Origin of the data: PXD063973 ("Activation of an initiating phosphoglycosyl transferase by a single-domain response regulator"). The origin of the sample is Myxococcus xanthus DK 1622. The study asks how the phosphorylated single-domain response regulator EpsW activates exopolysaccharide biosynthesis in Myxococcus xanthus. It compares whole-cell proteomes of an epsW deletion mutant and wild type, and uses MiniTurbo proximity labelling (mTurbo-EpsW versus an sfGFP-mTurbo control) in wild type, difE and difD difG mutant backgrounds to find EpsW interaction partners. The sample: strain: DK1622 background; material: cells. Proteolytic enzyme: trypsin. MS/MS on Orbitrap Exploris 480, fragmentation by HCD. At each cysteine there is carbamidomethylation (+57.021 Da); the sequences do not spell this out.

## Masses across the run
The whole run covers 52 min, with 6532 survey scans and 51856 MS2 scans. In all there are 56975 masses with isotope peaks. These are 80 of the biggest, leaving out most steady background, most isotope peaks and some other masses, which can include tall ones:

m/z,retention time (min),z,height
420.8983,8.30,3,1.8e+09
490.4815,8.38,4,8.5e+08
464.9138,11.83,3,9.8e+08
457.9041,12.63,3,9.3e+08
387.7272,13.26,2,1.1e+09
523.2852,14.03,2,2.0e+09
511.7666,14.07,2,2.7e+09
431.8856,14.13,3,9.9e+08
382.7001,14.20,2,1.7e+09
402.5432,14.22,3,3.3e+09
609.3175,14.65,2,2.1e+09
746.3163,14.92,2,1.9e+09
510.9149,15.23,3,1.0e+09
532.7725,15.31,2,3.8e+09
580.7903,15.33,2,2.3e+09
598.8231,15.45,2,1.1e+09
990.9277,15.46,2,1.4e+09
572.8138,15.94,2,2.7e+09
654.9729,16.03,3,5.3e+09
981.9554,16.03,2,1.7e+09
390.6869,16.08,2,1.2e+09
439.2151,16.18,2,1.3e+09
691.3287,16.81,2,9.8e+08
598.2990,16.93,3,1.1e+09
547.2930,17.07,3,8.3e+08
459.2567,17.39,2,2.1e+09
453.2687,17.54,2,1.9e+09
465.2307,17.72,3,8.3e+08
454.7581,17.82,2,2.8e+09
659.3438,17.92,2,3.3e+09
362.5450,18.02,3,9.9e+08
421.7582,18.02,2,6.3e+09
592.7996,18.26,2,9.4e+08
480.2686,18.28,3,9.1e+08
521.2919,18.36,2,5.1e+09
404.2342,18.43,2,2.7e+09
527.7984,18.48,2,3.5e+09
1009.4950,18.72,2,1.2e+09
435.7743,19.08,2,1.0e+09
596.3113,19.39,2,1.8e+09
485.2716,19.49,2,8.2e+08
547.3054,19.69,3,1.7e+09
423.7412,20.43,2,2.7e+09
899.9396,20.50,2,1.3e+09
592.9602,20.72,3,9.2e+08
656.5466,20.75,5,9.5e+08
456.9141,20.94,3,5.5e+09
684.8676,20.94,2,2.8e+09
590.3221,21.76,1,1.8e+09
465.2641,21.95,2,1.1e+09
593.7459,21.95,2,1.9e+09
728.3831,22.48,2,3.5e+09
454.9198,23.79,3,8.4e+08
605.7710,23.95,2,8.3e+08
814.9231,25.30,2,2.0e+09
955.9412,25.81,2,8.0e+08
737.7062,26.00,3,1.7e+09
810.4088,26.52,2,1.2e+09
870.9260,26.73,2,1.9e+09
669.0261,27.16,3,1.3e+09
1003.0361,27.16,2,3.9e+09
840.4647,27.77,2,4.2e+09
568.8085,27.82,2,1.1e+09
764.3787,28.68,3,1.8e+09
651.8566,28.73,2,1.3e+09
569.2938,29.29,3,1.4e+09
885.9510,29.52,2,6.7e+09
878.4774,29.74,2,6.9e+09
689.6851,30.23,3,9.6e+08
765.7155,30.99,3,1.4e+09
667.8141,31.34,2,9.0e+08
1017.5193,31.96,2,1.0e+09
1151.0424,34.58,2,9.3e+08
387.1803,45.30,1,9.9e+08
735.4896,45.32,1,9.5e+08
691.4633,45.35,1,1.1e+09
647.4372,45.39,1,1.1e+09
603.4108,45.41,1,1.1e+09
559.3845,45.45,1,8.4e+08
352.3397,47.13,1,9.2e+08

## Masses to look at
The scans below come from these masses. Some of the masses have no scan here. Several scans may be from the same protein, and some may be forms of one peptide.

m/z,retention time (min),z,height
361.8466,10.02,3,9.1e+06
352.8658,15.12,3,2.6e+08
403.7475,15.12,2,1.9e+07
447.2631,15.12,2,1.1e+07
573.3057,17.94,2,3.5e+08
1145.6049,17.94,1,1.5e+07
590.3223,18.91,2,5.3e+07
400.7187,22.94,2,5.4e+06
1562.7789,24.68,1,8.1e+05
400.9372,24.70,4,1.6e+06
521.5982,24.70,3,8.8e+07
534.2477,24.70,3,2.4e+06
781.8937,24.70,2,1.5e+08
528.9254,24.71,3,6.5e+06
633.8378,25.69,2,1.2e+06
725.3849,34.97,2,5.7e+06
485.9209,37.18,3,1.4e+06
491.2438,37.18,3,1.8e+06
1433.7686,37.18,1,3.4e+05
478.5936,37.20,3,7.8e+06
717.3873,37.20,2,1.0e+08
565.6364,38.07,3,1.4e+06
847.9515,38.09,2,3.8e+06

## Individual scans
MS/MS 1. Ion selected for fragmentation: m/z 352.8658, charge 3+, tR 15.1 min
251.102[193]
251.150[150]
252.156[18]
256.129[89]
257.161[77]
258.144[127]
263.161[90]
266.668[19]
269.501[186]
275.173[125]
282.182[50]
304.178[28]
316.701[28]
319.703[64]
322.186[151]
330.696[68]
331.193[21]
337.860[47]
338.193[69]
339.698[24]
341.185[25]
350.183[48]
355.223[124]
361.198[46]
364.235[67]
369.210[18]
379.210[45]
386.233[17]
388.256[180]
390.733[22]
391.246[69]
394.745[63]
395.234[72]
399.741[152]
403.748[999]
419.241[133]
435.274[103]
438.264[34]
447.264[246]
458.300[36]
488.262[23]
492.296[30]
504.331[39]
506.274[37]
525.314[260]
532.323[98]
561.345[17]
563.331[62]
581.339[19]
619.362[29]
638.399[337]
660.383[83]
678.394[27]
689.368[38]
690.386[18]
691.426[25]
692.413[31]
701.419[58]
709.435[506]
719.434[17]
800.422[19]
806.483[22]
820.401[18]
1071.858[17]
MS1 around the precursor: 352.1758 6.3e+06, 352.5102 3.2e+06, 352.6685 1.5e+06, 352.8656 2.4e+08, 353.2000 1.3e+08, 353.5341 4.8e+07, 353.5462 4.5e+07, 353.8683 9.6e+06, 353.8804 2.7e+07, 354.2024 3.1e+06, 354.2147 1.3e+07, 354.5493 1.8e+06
Assignment: YSPALHLQK (99%)
Identified fragments:
275.173 → y2
388.256 → y3
525.314 → y4
263.161 → y4^2+
638.399 → y5
319.703 → y5^2+
709.435 → y6
355.223 → y6^2+
806.483 → y7
403.748 → y7^2+
269.501 → y7^3+
447.264 → y8^2+
251.102 → b2
257.161 → y2-H2O
258.144 → y2-NH3
692.413 → y6-NH3
395.234 → y7-NH3^2+
251.150 → internal LH
256.129 → internal SPA
282.182 → internal PAL
322.186 → internal ALH
364.235 → internal LHL
379.210 → internal HLQ
419.241 → internal PALH
435.274 → internal ALHL
492.296 → internal LHLQ
532.323 → internal PALHL
660.383 → internal PALHLQ

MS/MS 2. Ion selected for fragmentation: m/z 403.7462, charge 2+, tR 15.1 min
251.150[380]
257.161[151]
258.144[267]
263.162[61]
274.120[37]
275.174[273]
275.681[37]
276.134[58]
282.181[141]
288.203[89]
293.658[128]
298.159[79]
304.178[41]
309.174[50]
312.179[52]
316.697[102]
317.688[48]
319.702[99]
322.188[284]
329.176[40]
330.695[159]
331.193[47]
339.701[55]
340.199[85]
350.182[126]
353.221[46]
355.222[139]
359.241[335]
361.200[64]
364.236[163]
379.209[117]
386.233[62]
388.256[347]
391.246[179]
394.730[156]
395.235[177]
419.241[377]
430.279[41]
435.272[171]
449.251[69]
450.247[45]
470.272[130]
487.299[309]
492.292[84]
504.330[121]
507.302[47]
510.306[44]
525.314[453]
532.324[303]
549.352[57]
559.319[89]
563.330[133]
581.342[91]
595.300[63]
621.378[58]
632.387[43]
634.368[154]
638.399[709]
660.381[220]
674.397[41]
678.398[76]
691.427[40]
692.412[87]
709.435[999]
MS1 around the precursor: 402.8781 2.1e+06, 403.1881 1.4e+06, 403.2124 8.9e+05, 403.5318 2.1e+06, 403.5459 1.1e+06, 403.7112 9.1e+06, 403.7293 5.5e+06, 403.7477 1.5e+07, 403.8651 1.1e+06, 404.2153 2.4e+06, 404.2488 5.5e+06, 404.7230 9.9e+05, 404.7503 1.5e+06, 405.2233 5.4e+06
Relative to scan 1, the neutral mass is about 250.10 Da lighter. The two peak together, so the shorter may have broken off the longer in the ion source. Shared peaks include that scan's y2, y3, y4, y4^2+, y5, y5^2+, y6 and y6^2+.
Assignment: PALHLQK (99%)
Identified fragments:
275.174 → y2
388.256 → y3
525.314 → y4
263.162 → y4^2+
638.399 → y5
319.702 → y5^2+
709.435 → y6
355.222 → y6^2+
282.181 → b3
419.241 → b4
532.324 → b5
660.381 → b6
330.695 → b6^2+
257.161 → y2-H2O
258.144 → y2-NH3
507.302 → y4-H2O
621.378 → y5-NH3
692.412 → y6-NH3
391.246 → a4
504.330 → a5
632.387 → a6
395.235 → parent-NH3^2+
251.150 → internal LH
322.188 → internal ALH
364.236 → internal LHL
379.209 → internal HLQ
435.272 → internal ALHL
492.292 → internal LHLQ

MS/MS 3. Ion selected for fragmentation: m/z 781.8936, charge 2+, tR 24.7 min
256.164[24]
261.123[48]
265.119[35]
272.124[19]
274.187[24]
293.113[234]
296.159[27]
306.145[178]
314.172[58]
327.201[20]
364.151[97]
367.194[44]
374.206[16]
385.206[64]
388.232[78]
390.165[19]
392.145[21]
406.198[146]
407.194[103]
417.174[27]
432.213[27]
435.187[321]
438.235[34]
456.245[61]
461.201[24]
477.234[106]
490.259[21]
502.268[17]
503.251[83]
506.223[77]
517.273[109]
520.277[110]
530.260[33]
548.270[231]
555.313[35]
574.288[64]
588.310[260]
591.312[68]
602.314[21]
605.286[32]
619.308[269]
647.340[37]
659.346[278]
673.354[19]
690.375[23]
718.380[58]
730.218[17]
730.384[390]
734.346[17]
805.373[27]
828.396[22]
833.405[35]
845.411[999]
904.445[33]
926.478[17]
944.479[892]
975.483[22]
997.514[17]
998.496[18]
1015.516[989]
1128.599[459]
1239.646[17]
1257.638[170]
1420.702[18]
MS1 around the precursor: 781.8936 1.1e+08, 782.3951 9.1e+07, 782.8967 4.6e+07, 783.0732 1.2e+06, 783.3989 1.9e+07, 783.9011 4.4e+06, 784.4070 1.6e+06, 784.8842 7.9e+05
Assignment: AAYELAVDAAAENVR (99%)
Identified fragments:
274.187 → y2
388.232 → y3
517.273 → y4
588.310 → y5
659.346 → y6
730.384 → y7
845.411 → y8
944.479 → y9
1015.516 → y10
1128.599 → y11
1257.638 → y12
1420.702 → y13
306.145 → b3
435.187 → b4
548.270 → b5
619.308 → b6
718.380 → b7
833.405 → b8
904.445 → b9
975.483 → b10
997.514 → y10-H2O
998.496 → y10-NH3
417.174 → b4-H2O
530.260 → b5-H2O
407.194 → a4
520.277 → a5
591.312 → a6
265.119 → internal YE-CO
272.124 → internal AAE
293.113 → internal YE
296.159 → internal ELA-H2O
314.172 → internal ELA
364.151 → internal AYE
406.198 → internal YEL
477.234 → internal AYEL

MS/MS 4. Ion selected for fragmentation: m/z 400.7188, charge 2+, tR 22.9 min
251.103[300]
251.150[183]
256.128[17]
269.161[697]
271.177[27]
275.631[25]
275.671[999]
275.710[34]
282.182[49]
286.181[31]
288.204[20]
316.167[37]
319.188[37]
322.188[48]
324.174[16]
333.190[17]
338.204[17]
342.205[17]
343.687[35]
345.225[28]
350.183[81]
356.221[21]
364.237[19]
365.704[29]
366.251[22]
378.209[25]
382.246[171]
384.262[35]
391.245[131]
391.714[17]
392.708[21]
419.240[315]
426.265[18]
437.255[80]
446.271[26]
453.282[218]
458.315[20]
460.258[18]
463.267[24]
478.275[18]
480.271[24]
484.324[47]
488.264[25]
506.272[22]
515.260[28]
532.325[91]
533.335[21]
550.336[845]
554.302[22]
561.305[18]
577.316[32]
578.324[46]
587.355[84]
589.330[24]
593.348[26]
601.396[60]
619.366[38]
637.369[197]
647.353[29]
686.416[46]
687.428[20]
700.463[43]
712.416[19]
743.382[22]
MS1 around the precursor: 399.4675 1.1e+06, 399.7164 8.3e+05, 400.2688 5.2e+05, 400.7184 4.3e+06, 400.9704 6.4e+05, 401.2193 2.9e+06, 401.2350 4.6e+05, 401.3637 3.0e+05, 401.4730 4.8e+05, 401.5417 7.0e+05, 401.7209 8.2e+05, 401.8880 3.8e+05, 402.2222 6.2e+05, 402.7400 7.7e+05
Compared with scan 1, the neutral mass is about 256.15 Da lighter. The peaks in common include scan 1's b2. Shifted by that mass, divided by the ion's charge: that scan's y4 to 269.161 (y2 here), y5 to 382.246 (y3 here), y6 to 453.282 (y4 here), y7 to 550.336 (y5 here), y7^2+ to 275.671 (y5^2+ here).
Assignment: YSPALHL (99%)
Identified fragments:
269.161 → y2
382.246 → y3
453.282 → y4
550.336 → y5
275.671 → y5^2+
637.369 → y6
319.188 → y6^2+
251.103 → b2
251.150 → y2-H2O
364.237 → y3-H2O
391.714 → parent-H2O^2+
256.128 → internal SPA
282.182 → internal PAL
322.188 → internal ALH
419.240 → internal PALH

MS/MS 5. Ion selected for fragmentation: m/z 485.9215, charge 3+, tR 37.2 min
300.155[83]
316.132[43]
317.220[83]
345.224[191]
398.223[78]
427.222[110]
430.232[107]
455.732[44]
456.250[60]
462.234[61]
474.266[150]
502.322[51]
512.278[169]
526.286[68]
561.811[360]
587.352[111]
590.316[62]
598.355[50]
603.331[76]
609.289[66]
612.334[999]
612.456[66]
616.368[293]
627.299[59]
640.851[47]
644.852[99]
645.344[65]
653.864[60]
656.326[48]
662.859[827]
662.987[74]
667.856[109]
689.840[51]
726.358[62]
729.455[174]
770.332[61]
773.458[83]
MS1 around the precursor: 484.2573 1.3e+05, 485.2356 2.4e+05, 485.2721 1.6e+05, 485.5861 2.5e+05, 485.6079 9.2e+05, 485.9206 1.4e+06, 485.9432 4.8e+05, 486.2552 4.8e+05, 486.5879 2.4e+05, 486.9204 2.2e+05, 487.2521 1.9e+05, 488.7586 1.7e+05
Assignment: MTTVIDSVLEGLR plus a sodium ion in place of a proton (+21.982 Da), site not determined (90%)
Identified fragments:
345.224 → y3
474.266 → y4
587.352 → y5
773.458 → y7
455.732 → y8^2+
512.278 → y9^2+
561.811 → y10^2+
612.334 → y11^2+
662.859 → y12^2+
770.332 → b7
456.250 → y4-H2O
603.331 → y11-H2O^2+
653.864 → y12-H2O^2+
316.132 → b3-H2O
300.155 → internal LEG

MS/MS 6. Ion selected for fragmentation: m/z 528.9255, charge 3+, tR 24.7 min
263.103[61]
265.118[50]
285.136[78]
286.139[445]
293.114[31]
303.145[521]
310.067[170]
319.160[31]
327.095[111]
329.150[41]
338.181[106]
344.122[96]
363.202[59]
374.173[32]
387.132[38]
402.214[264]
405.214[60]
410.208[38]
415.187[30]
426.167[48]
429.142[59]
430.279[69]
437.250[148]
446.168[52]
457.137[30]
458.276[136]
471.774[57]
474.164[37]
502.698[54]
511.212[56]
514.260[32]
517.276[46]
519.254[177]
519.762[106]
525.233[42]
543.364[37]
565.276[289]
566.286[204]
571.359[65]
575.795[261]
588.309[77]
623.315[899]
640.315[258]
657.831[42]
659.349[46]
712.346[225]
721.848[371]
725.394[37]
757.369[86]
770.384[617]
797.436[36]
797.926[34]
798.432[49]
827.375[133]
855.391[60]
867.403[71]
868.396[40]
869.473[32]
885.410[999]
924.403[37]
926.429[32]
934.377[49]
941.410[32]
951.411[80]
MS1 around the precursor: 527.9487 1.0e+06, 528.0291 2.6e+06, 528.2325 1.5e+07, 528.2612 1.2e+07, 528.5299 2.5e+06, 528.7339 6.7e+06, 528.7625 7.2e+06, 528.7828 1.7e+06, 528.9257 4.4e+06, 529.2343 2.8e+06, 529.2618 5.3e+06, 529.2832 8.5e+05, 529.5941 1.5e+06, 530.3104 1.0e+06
Compared with scan 3, this peptide measures about 21.98 Da heavier. Recurring here: scan 3's y4, y5 and y6. Shifted by that mass: scan 3's b8 to 855.391, b9 to 926.429, y8 to 867.403.
Assignment: AAYELAVDAAAENVR, carrying a sodium ion in place of a proton (+21.982 Da) at an undetermined site (90%)
Identified fragments:
517.276 → y4
588.309 → y5
659.349 → y6
867.403 → y8
519.254 → y10^2+
575.795 → y11^2+
640.315 → y12^2+
721.848 → y13^2+
757.369 → y14^2+
855.391 → b8
926.429 → b9

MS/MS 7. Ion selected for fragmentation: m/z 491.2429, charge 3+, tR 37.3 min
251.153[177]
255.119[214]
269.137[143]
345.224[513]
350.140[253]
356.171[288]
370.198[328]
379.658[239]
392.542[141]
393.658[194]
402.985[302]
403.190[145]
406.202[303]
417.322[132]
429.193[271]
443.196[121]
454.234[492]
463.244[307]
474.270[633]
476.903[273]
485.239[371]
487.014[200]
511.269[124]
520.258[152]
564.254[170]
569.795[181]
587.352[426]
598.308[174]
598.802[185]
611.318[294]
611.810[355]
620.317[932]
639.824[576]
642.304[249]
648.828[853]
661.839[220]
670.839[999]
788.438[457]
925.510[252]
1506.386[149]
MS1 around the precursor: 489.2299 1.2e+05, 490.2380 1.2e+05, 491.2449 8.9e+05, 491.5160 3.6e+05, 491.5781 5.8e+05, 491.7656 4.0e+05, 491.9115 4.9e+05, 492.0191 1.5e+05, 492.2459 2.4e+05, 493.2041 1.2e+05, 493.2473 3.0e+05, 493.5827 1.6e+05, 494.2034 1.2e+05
Against scan 5, this peptide measures about 15.96 Da heavier. Shared peaks include that scan's y3, y4 and y5. Moved by the same mass, divided by the ion's charge: that scan's y9^2+ to 520.258, y10^2+ to 569.795, y11^2+ to 620.317, y12^2+ to 670.839.
Assignment: MTTVIDSVLEGLR and a calcium ion in place of two protons (+37.947 Da), position not fixed by the fragments (90%)
Identified fragments:
345.224 → y3
474.270 → y4
587.352 → y5
520.258 → y9^2+
569.795 → y10^2+
620.317 → y11^2+
670.839 → y12^2+
611.318 → y11-H2O^2+
611.810 → y11-NH3^2+
661.839 → y12-H2O^2+
485.239 → parent-H2O^3+

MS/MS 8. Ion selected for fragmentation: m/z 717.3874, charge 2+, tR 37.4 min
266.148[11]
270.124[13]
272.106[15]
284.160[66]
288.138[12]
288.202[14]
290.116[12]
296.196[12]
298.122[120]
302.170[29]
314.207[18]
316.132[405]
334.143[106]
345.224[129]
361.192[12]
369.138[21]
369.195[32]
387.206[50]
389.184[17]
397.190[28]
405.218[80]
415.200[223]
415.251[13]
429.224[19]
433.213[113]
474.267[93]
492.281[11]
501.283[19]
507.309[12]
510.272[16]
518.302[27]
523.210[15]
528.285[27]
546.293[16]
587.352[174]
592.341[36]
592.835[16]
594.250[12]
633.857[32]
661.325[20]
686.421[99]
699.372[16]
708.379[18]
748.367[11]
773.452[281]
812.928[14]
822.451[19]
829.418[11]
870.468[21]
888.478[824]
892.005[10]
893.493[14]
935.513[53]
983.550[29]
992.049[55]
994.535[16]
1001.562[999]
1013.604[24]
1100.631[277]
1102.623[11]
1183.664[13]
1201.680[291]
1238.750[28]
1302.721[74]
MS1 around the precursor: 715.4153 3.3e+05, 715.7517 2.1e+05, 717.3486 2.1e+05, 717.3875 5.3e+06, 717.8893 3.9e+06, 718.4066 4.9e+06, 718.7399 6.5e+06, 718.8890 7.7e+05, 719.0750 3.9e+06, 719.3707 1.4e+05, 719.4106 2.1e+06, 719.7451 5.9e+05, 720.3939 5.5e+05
Compared with scan 5, the neutral mass is about 21.98 Da lighter. The peaks in common include scan 5's y3, y4, y5 and y7. Shifted by that mass, divided by the ion's charge: that scan's y9^2+ to 501.283.
Assignment: MTTVIDSVLEGLR (99%)
Identified fragments:
288.202 → y2
345.224 → y3
474.267 → y4
587.352 → y5
686.421 → y6
773.452 → y7
888.478 → y8
1001.562 → y9
501.283 → y9^2+
1100.631 → y10
1201.680 → y11
1302.721 → y12
334.143 → b3
433.213 → b4
546.293 → b5
661.325 → b6
870.468 → y8-H2O
983.550 → y9-H2O
492.281 → y9-H2O^2+
1183.664 → y11-H2O
592.341 → y11-H2O^2+
592.835 → y11-NH3^2+
316.132 → b3-H2O
415.200 → b4-H2O
528.285 → b5-H2O
829.418 → b8-H2O
405.218 → a4
518.302 → a5
708.379 → parent-H2O^2+
284.160 → internal TTV-H2O
296.196 → internal TVI-H2O
302.170 → internal TTV
314.207 → internal TVI

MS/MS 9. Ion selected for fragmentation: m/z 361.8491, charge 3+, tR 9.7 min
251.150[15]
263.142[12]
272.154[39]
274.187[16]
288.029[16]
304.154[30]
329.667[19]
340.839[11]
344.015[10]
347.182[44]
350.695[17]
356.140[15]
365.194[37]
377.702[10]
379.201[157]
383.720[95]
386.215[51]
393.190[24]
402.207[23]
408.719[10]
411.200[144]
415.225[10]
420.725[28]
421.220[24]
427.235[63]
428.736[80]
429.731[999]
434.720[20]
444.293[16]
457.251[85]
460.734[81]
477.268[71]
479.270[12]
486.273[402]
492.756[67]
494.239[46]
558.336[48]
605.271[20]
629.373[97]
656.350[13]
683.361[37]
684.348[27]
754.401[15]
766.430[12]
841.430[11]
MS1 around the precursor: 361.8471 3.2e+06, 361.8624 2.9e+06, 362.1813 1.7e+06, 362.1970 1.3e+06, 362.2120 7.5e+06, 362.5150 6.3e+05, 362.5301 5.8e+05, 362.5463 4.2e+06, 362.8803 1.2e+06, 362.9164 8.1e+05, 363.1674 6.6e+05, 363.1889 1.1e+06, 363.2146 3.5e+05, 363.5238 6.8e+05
Assignment: HINPQTSMR (90%)
Identified fragments:
393.190 → y3
494.239 → y4
251.150 → b2
365.194 → b3
605.271 → y5-NH3
347.182 → b3-H2O
Probably mixed in: VMSHANAVVR [z=3] - y2 274.187, y4 444.293, y5 558.336, y6 629.373, y7 766.430

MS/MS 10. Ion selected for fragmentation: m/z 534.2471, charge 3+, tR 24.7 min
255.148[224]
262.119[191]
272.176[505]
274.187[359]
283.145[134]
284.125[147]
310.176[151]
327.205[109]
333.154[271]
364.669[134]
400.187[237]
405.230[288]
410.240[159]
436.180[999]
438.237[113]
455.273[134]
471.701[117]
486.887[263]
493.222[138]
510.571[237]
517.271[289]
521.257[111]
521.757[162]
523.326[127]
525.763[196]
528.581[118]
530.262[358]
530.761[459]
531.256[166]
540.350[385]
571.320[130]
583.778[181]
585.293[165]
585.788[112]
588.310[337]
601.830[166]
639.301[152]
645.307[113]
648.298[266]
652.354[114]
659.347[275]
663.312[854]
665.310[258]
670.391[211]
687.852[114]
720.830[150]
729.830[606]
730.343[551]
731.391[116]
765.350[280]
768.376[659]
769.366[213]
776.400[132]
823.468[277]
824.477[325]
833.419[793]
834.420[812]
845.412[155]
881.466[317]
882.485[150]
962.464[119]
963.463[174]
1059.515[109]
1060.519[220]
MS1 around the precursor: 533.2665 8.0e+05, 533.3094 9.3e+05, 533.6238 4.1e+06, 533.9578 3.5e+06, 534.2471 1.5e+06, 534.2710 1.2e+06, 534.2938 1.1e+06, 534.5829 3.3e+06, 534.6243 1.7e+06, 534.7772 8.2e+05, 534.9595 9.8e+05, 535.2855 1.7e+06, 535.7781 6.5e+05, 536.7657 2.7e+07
Relative to scan 3, this peptide measures about 37.95 Da heavier. Shared peaks include scan 3's y2, y4, y5 and y6.
Assignment: AAYELAVDAAAENVR with a calcium ion in place of two protons (+37.947 Da) (unlocalised) (90%)
Identified fragments:
274.187 → y2
517.271 → y4
588.310 → y5
659.347 → y6
583.778 → y11^2+
648.298 → y12^2+
729.830 → y13^2+
486.887 → y13^3+
765.350 → y14^2+
510.571 → y14^3+
720.830 → y13-H2O^2+
530.262 → b5-H2O

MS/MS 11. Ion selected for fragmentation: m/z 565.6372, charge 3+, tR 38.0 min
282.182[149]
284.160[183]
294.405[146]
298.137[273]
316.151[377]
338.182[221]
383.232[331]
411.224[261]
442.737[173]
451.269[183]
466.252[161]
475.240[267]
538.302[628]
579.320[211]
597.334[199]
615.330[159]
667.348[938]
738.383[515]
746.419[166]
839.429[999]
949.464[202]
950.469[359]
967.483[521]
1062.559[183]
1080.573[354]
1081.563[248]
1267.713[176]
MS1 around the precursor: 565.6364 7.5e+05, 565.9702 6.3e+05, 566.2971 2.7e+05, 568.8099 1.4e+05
Assignment: DVTLSVLQTAESLYR (99%)
Identified fragments:
338.182 → y2
451.269 → y3
538.302 → y4
667.348 → y5
738.383 → y6
839.429 → y7
967.483 → y8
1080.573 → y9
316.151 → b3
615.330 → b6
949.464 → y8-H2O
950.469 → y8-NH3
475.240 → y8-H2O^2+
1062.559 → y9-H2O
298.137 → b3-H2O
411.224 → b4-H2O
597.334 → b6-H2O

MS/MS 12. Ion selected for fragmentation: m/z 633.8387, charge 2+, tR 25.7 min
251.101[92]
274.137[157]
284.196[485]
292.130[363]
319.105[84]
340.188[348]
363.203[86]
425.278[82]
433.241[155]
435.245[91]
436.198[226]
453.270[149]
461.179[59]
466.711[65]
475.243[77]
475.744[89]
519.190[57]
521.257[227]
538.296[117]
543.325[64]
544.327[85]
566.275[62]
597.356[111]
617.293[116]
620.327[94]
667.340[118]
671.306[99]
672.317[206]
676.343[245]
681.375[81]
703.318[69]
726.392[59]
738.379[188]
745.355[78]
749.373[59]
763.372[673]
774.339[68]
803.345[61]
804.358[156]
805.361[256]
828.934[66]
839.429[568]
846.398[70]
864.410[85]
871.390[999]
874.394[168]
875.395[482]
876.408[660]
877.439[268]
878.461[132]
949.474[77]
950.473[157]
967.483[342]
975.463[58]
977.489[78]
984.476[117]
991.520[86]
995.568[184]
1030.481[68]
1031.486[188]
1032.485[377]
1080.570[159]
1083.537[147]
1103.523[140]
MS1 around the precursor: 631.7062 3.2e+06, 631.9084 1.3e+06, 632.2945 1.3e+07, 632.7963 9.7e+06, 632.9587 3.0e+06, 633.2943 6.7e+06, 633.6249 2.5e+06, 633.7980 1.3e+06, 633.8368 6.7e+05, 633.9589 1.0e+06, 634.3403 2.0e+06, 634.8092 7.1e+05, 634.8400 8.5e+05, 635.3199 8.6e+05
Compared with scan 11, this peptide measures about 428.23 Da lighter. The peaks in common include that scan's y4, y5, y6, y7, y8 and y9.
Assignment: SVLQTAESLYR (99%)
Identified fragments:
538.296 → y4
667.340 → y5
738.379 → y6
839.429 → y7
967.483 → y8
1080.570 → y9
949.474 → y8-H2O
475.243 → y8-H2O^2+
475.744 → y8-H2O^2+ M+1

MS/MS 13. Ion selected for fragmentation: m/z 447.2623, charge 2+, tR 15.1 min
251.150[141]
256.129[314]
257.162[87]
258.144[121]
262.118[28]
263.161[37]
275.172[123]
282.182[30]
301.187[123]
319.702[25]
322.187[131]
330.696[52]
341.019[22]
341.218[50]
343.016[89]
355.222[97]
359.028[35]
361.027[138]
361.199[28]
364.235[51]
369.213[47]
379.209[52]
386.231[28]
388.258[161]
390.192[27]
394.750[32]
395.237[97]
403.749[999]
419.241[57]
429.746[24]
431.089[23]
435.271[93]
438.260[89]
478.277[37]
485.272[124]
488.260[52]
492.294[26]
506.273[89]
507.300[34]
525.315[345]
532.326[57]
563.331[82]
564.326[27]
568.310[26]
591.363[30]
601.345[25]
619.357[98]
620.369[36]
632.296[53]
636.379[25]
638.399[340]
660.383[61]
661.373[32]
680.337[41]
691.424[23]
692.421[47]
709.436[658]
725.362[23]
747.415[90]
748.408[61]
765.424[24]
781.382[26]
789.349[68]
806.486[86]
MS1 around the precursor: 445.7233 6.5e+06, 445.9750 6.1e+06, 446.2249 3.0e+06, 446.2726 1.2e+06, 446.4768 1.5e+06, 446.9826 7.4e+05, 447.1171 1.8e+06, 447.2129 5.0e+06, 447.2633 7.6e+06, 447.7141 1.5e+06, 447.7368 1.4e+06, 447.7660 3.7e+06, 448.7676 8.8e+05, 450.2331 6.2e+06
Relative to scan 2, this peptide measures about 87.03 Da heavier. The two peak together, so the shorter may have broken off the longer in the ion source. Recurring here: that scan's y2, y3, y4, y4^2+, y5, y5^2+, y6 and y6^2+. Moved by the same mass: scan 2's b3 to 369.213 (b4 here), b4 to 506.273 (b5 here), b5 to 619.357 (b6 here), b6 to 747.415 (b7 here).
Assignment: SPALHLQK (99%)
Identified fragments:
275.172 → y2
388.258 → y3
525.315 → y4
263.161 → y4^2+
638.399 → y5
319.702 → y5^2+
709.436 → y6
355.222 → y6^2+
806.486 → y7
403.749 → y7^2+
256.129 → b3
369.213 → b4
506.273 → b5
619.357 → b6
747.415 → b7
257.162 → y2-H2O
258.144 → y2-NH3
395.237 → y7-NH3^2+
488.260 → b5-H2O
601.345 → b6-H2O
341.218 → a4
478.277 → a5
591.363 → a6
438.260 → parent-H2O^2+
251.150 → internal LH
282.182 → internal PAL
322.187 → internal ALH
364.235 → internal LHL
379.209 → internal HLQ
419.241 → internal PALH
435.271 → internal ALHL
492.294 → internal LHLQ
532.326 → internal PALHL
660.383 → internal PALHLQ

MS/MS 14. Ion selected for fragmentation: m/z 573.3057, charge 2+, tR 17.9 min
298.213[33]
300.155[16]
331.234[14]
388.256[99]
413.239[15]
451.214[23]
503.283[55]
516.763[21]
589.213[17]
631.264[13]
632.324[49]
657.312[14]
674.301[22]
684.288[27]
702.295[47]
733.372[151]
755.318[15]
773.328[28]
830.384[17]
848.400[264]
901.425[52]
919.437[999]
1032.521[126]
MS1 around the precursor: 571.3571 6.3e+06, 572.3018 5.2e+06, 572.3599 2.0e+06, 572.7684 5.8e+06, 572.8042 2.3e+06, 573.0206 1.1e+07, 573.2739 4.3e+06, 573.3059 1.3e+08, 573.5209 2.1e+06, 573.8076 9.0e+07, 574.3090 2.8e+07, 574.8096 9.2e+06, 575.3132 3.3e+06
Assignment: LLADTEDGLAK (99%)
Identified fragments:
331.234 → y3
388.256 → y4
503.283 → y5
632.324 → y6
733.372 → y7
848.400 → y8
919.437 → y9
1032.521 → y10
516.763 → y10^2+
298.213 → b3
413.239 → b4
830.384 → y8-H2O
901.425 → y9-H2O
451.214 → y9-H2O^2+
300.155 → internal LAD

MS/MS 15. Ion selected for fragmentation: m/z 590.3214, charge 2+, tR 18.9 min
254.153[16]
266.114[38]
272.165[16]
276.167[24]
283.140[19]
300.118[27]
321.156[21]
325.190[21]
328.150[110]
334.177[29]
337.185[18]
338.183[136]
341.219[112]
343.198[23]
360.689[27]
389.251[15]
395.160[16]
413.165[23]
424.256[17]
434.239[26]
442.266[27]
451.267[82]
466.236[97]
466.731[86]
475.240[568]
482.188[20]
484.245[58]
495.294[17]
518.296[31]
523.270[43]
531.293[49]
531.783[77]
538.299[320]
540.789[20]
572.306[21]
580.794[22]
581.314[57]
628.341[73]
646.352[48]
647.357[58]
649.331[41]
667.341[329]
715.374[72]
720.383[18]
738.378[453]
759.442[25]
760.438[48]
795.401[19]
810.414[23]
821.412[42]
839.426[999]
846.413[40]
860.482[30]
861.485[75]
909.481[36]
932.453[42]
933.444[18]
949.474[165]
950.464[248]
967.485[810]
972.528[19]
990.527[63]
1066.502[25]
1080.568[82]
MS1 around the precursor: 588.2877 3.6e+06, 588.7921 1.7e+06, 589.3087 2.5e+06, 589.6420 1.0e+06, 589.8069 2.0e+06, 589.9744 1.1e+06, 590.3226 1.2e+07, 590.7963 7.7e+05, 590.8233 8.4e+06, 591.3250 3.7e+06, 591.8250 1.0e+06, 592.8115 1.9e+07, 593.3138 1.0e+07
Compared with scan 12, the neutral mass is about 87.03 Da lighter. The peaks in common include scan 12's y4, y5, y6, y7, y8 and y9.
Assignment: VLQTAESLYR (99%)
Identified fragments:
338.183 → y2
451.267 → y3
538.299 → y4
667.341 → y5
334.177 → y5^2+
738.378 → y6
839.426 → y7
967.485 → y8
484.245 → y8^2+
1080.568 → y9
540.789 → y9^2+
341.219 → b3
442.266 → b4
321.156 → y2-NH3
434.239 → y3-NH3
649.331 → y5-H2O
360.689 → y6-H2O^2+
821.412 → y7-H2O
949.474 → y8-H2O
950.464 → y8-NH3
475.240 → y8-H2O^2+
531.783 → y9-H2O^2+
424.256 → b4-H2O
495.294 → b5-H2O
581.314 → parent-H2O^2+
325.190 → internal LQT-H2O
343.198 → internal LQT

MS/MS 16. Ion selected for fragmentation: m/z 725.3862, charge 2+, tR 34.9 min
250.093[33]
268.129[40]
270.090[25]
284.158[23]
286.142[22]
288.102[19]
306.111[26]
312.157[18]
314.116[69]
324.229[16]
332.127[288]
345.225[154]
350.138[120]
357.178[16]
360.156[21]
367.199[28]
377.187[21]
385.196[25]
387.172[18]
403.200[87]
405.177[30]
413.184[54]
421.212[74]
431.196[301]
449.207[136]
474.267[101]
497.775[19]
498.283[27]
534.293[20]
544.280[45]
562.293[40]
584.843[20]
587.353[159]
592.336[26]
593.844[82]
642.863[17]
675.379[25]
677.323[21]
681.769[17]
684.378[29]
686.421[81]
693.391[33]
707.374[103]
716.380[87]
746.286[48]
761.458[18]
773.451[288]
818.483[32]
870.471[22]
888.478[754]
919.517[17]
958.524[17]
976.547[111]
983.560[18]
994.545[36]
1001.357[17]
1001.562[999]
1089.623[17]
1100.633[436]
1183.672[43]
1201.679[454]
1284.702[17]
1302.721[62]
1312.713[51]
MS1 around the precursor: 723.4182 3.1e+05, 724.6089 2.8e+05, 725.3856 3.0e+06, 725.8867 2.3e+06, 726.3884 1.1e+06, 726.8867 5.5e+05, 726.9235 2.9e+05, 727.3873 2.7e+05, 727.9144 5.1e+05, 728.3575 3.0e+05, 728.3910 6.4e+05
Compared with scan 8, this peptide measures about 16.00 Da heavier. Recurring here: scan 8's y5, y6, y7, y8, y9, y10, y11 and y12. Shifted by that mass: that scan's b3 to 350.138, b4 to 449.207, b5 to 562.293, b6 to 677.323.
Assignment: M[+15.9949]TTVIDSVLEGLR (99%)
Identified fragments:
345.225 → y3
474.267 → y4
587.353 → y5
686.421 → y6
773.451 → y7
888.478 → y8
1001.562 → y9
1100.633 → y10
1201.679 → y11
1302.721 → y12
350.138 → b3
449.207 → b4
562.293 → b5
677.323 → b6
870.471 → y8-H2O
983.560 → y9-H2O
1183.672 → y11-H2O
592.336 → y11-H2O^2+
642.863 → y12-H2O^2+
286.142 → b3-CH4SO
332.127 → b3-H2O
431.196 → b4-H2O
544.280 → b5-H2O
421.212 → a4
534.293 → a5
693.391 → parent-CH4SO^2+
716.380 → parent-H2O^2+
Probably mixed in: FDPIGTGPLGTVFK [z=2] - b3 360.156, y7 761.458, y8 818.483, y10 976.547

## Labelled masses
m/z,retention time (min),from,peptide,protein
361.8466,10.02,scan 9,HINPQTSMR,adenosine deaminase (A0AAE6FXB9)
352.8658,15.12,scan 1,YSPALHLQK,adenosine deaminase (A0AAE6FXB9)
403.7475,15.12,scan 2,PALHLQK,adenosine deaminase (A0AAE6FXB9)
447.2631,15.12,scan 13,SPALHLQK,adenosine deaminase (A0AAE6FXB9)
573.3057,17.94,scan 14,LLADTEDGLAK,adenosine deaminase (A0AAE6FXB9)
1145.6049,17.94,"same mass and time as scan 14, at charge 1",LLADTEDGLAK,adenosine deaminase (A0AAE6FXB9)
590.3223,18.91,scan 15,VLQTAESLYR,adenosine deaminase (A0AAE6FXB9)
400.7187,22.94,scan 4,YSPALHL,adenosine deaminase (A0AAE6FXB9)
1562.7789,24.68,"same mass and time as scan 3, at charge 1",AAYELAVDAAAENVR,adenosine deaminase (A0AAE6FXB9)
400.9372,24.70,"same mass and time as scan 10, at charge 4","AAYELAVDAAAENVR, carrying a calcium ion in place of two protons (+37.947 Da) at an undetermined site",adenosine deaminase (A0AAE6FXB9)
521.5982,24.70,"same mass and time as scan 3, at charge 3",AAYELAVDAAAENVR,adenosine deaminase (A0AAE6FXB9)
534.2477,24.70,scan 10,"AAYELAVDAAAENVR, carrying a calcium ion in place of two protons (+37.947 Da) at an undetermined site",adenosine deaminase (A0AAE6FXB9)
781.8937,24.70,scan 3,AAYELAVDAAAENVR,adenosine deaminase (A0AAE6FXB9)
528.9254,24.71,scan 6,AAYELAVDAAAENVR with a sodium ion in place of a proton (+21.982 Da); the site is not settled,adenosine deaminase (A0AAE6FXB9)
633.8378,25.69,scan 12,SVLQTAESLYR,adenosine deaminase (A0AAE6FXB9)
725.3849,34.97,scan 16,M[+15.9949]TTVIDSVLEGLR,adenosine deaminase (A0AAE6FXB9)
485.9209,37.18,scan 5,"MTTVIDSVLEGLR, carrying a sodium ion in place of a proton (+21.982 Da) at an undetermined site",adenosine deaminase (A0AAE6FXB9)
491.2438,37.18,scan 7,"MTTVIDSVLEGLR and a calcium ion in place of two protons (+37.947 Da), position not fixed by the fragments",adenosine deaminase (A0AAE6FXB9)
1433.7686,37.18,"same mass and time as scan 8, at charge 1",MTTVIDSVLEGLR,adenosine deaminase (A0AAE6FXB9)
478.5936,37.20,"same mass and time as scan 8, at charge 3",MTTVIDSVLEGLR,adenosine deaminase (A0AAE6FXB9)
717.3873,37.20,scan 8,MTTVIDSVLEGLR,adenosine deaminase (A0AAE6FXB9)
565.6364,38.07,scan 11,DVTLSVLQTAESLYR,adenosine deaminase (A0AAE6FXB9)
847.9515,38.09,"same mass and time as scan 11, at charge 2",DVTLSVLQTAESLYR,adenosine deaminase (A0AAE6FXB9)

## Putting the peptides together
- Scans 1, 2, 3, 4, 5, 6, 7, 8, 9, 10, 11, 12, 13, 14, 15 and 16: 11 peptides of adenosine deaminase (BHS09_07510, A0AAE6FXB9). These scans cover residues 69-79, 98-127, 133-141, 145-157 and 176-184 of its 386 residues.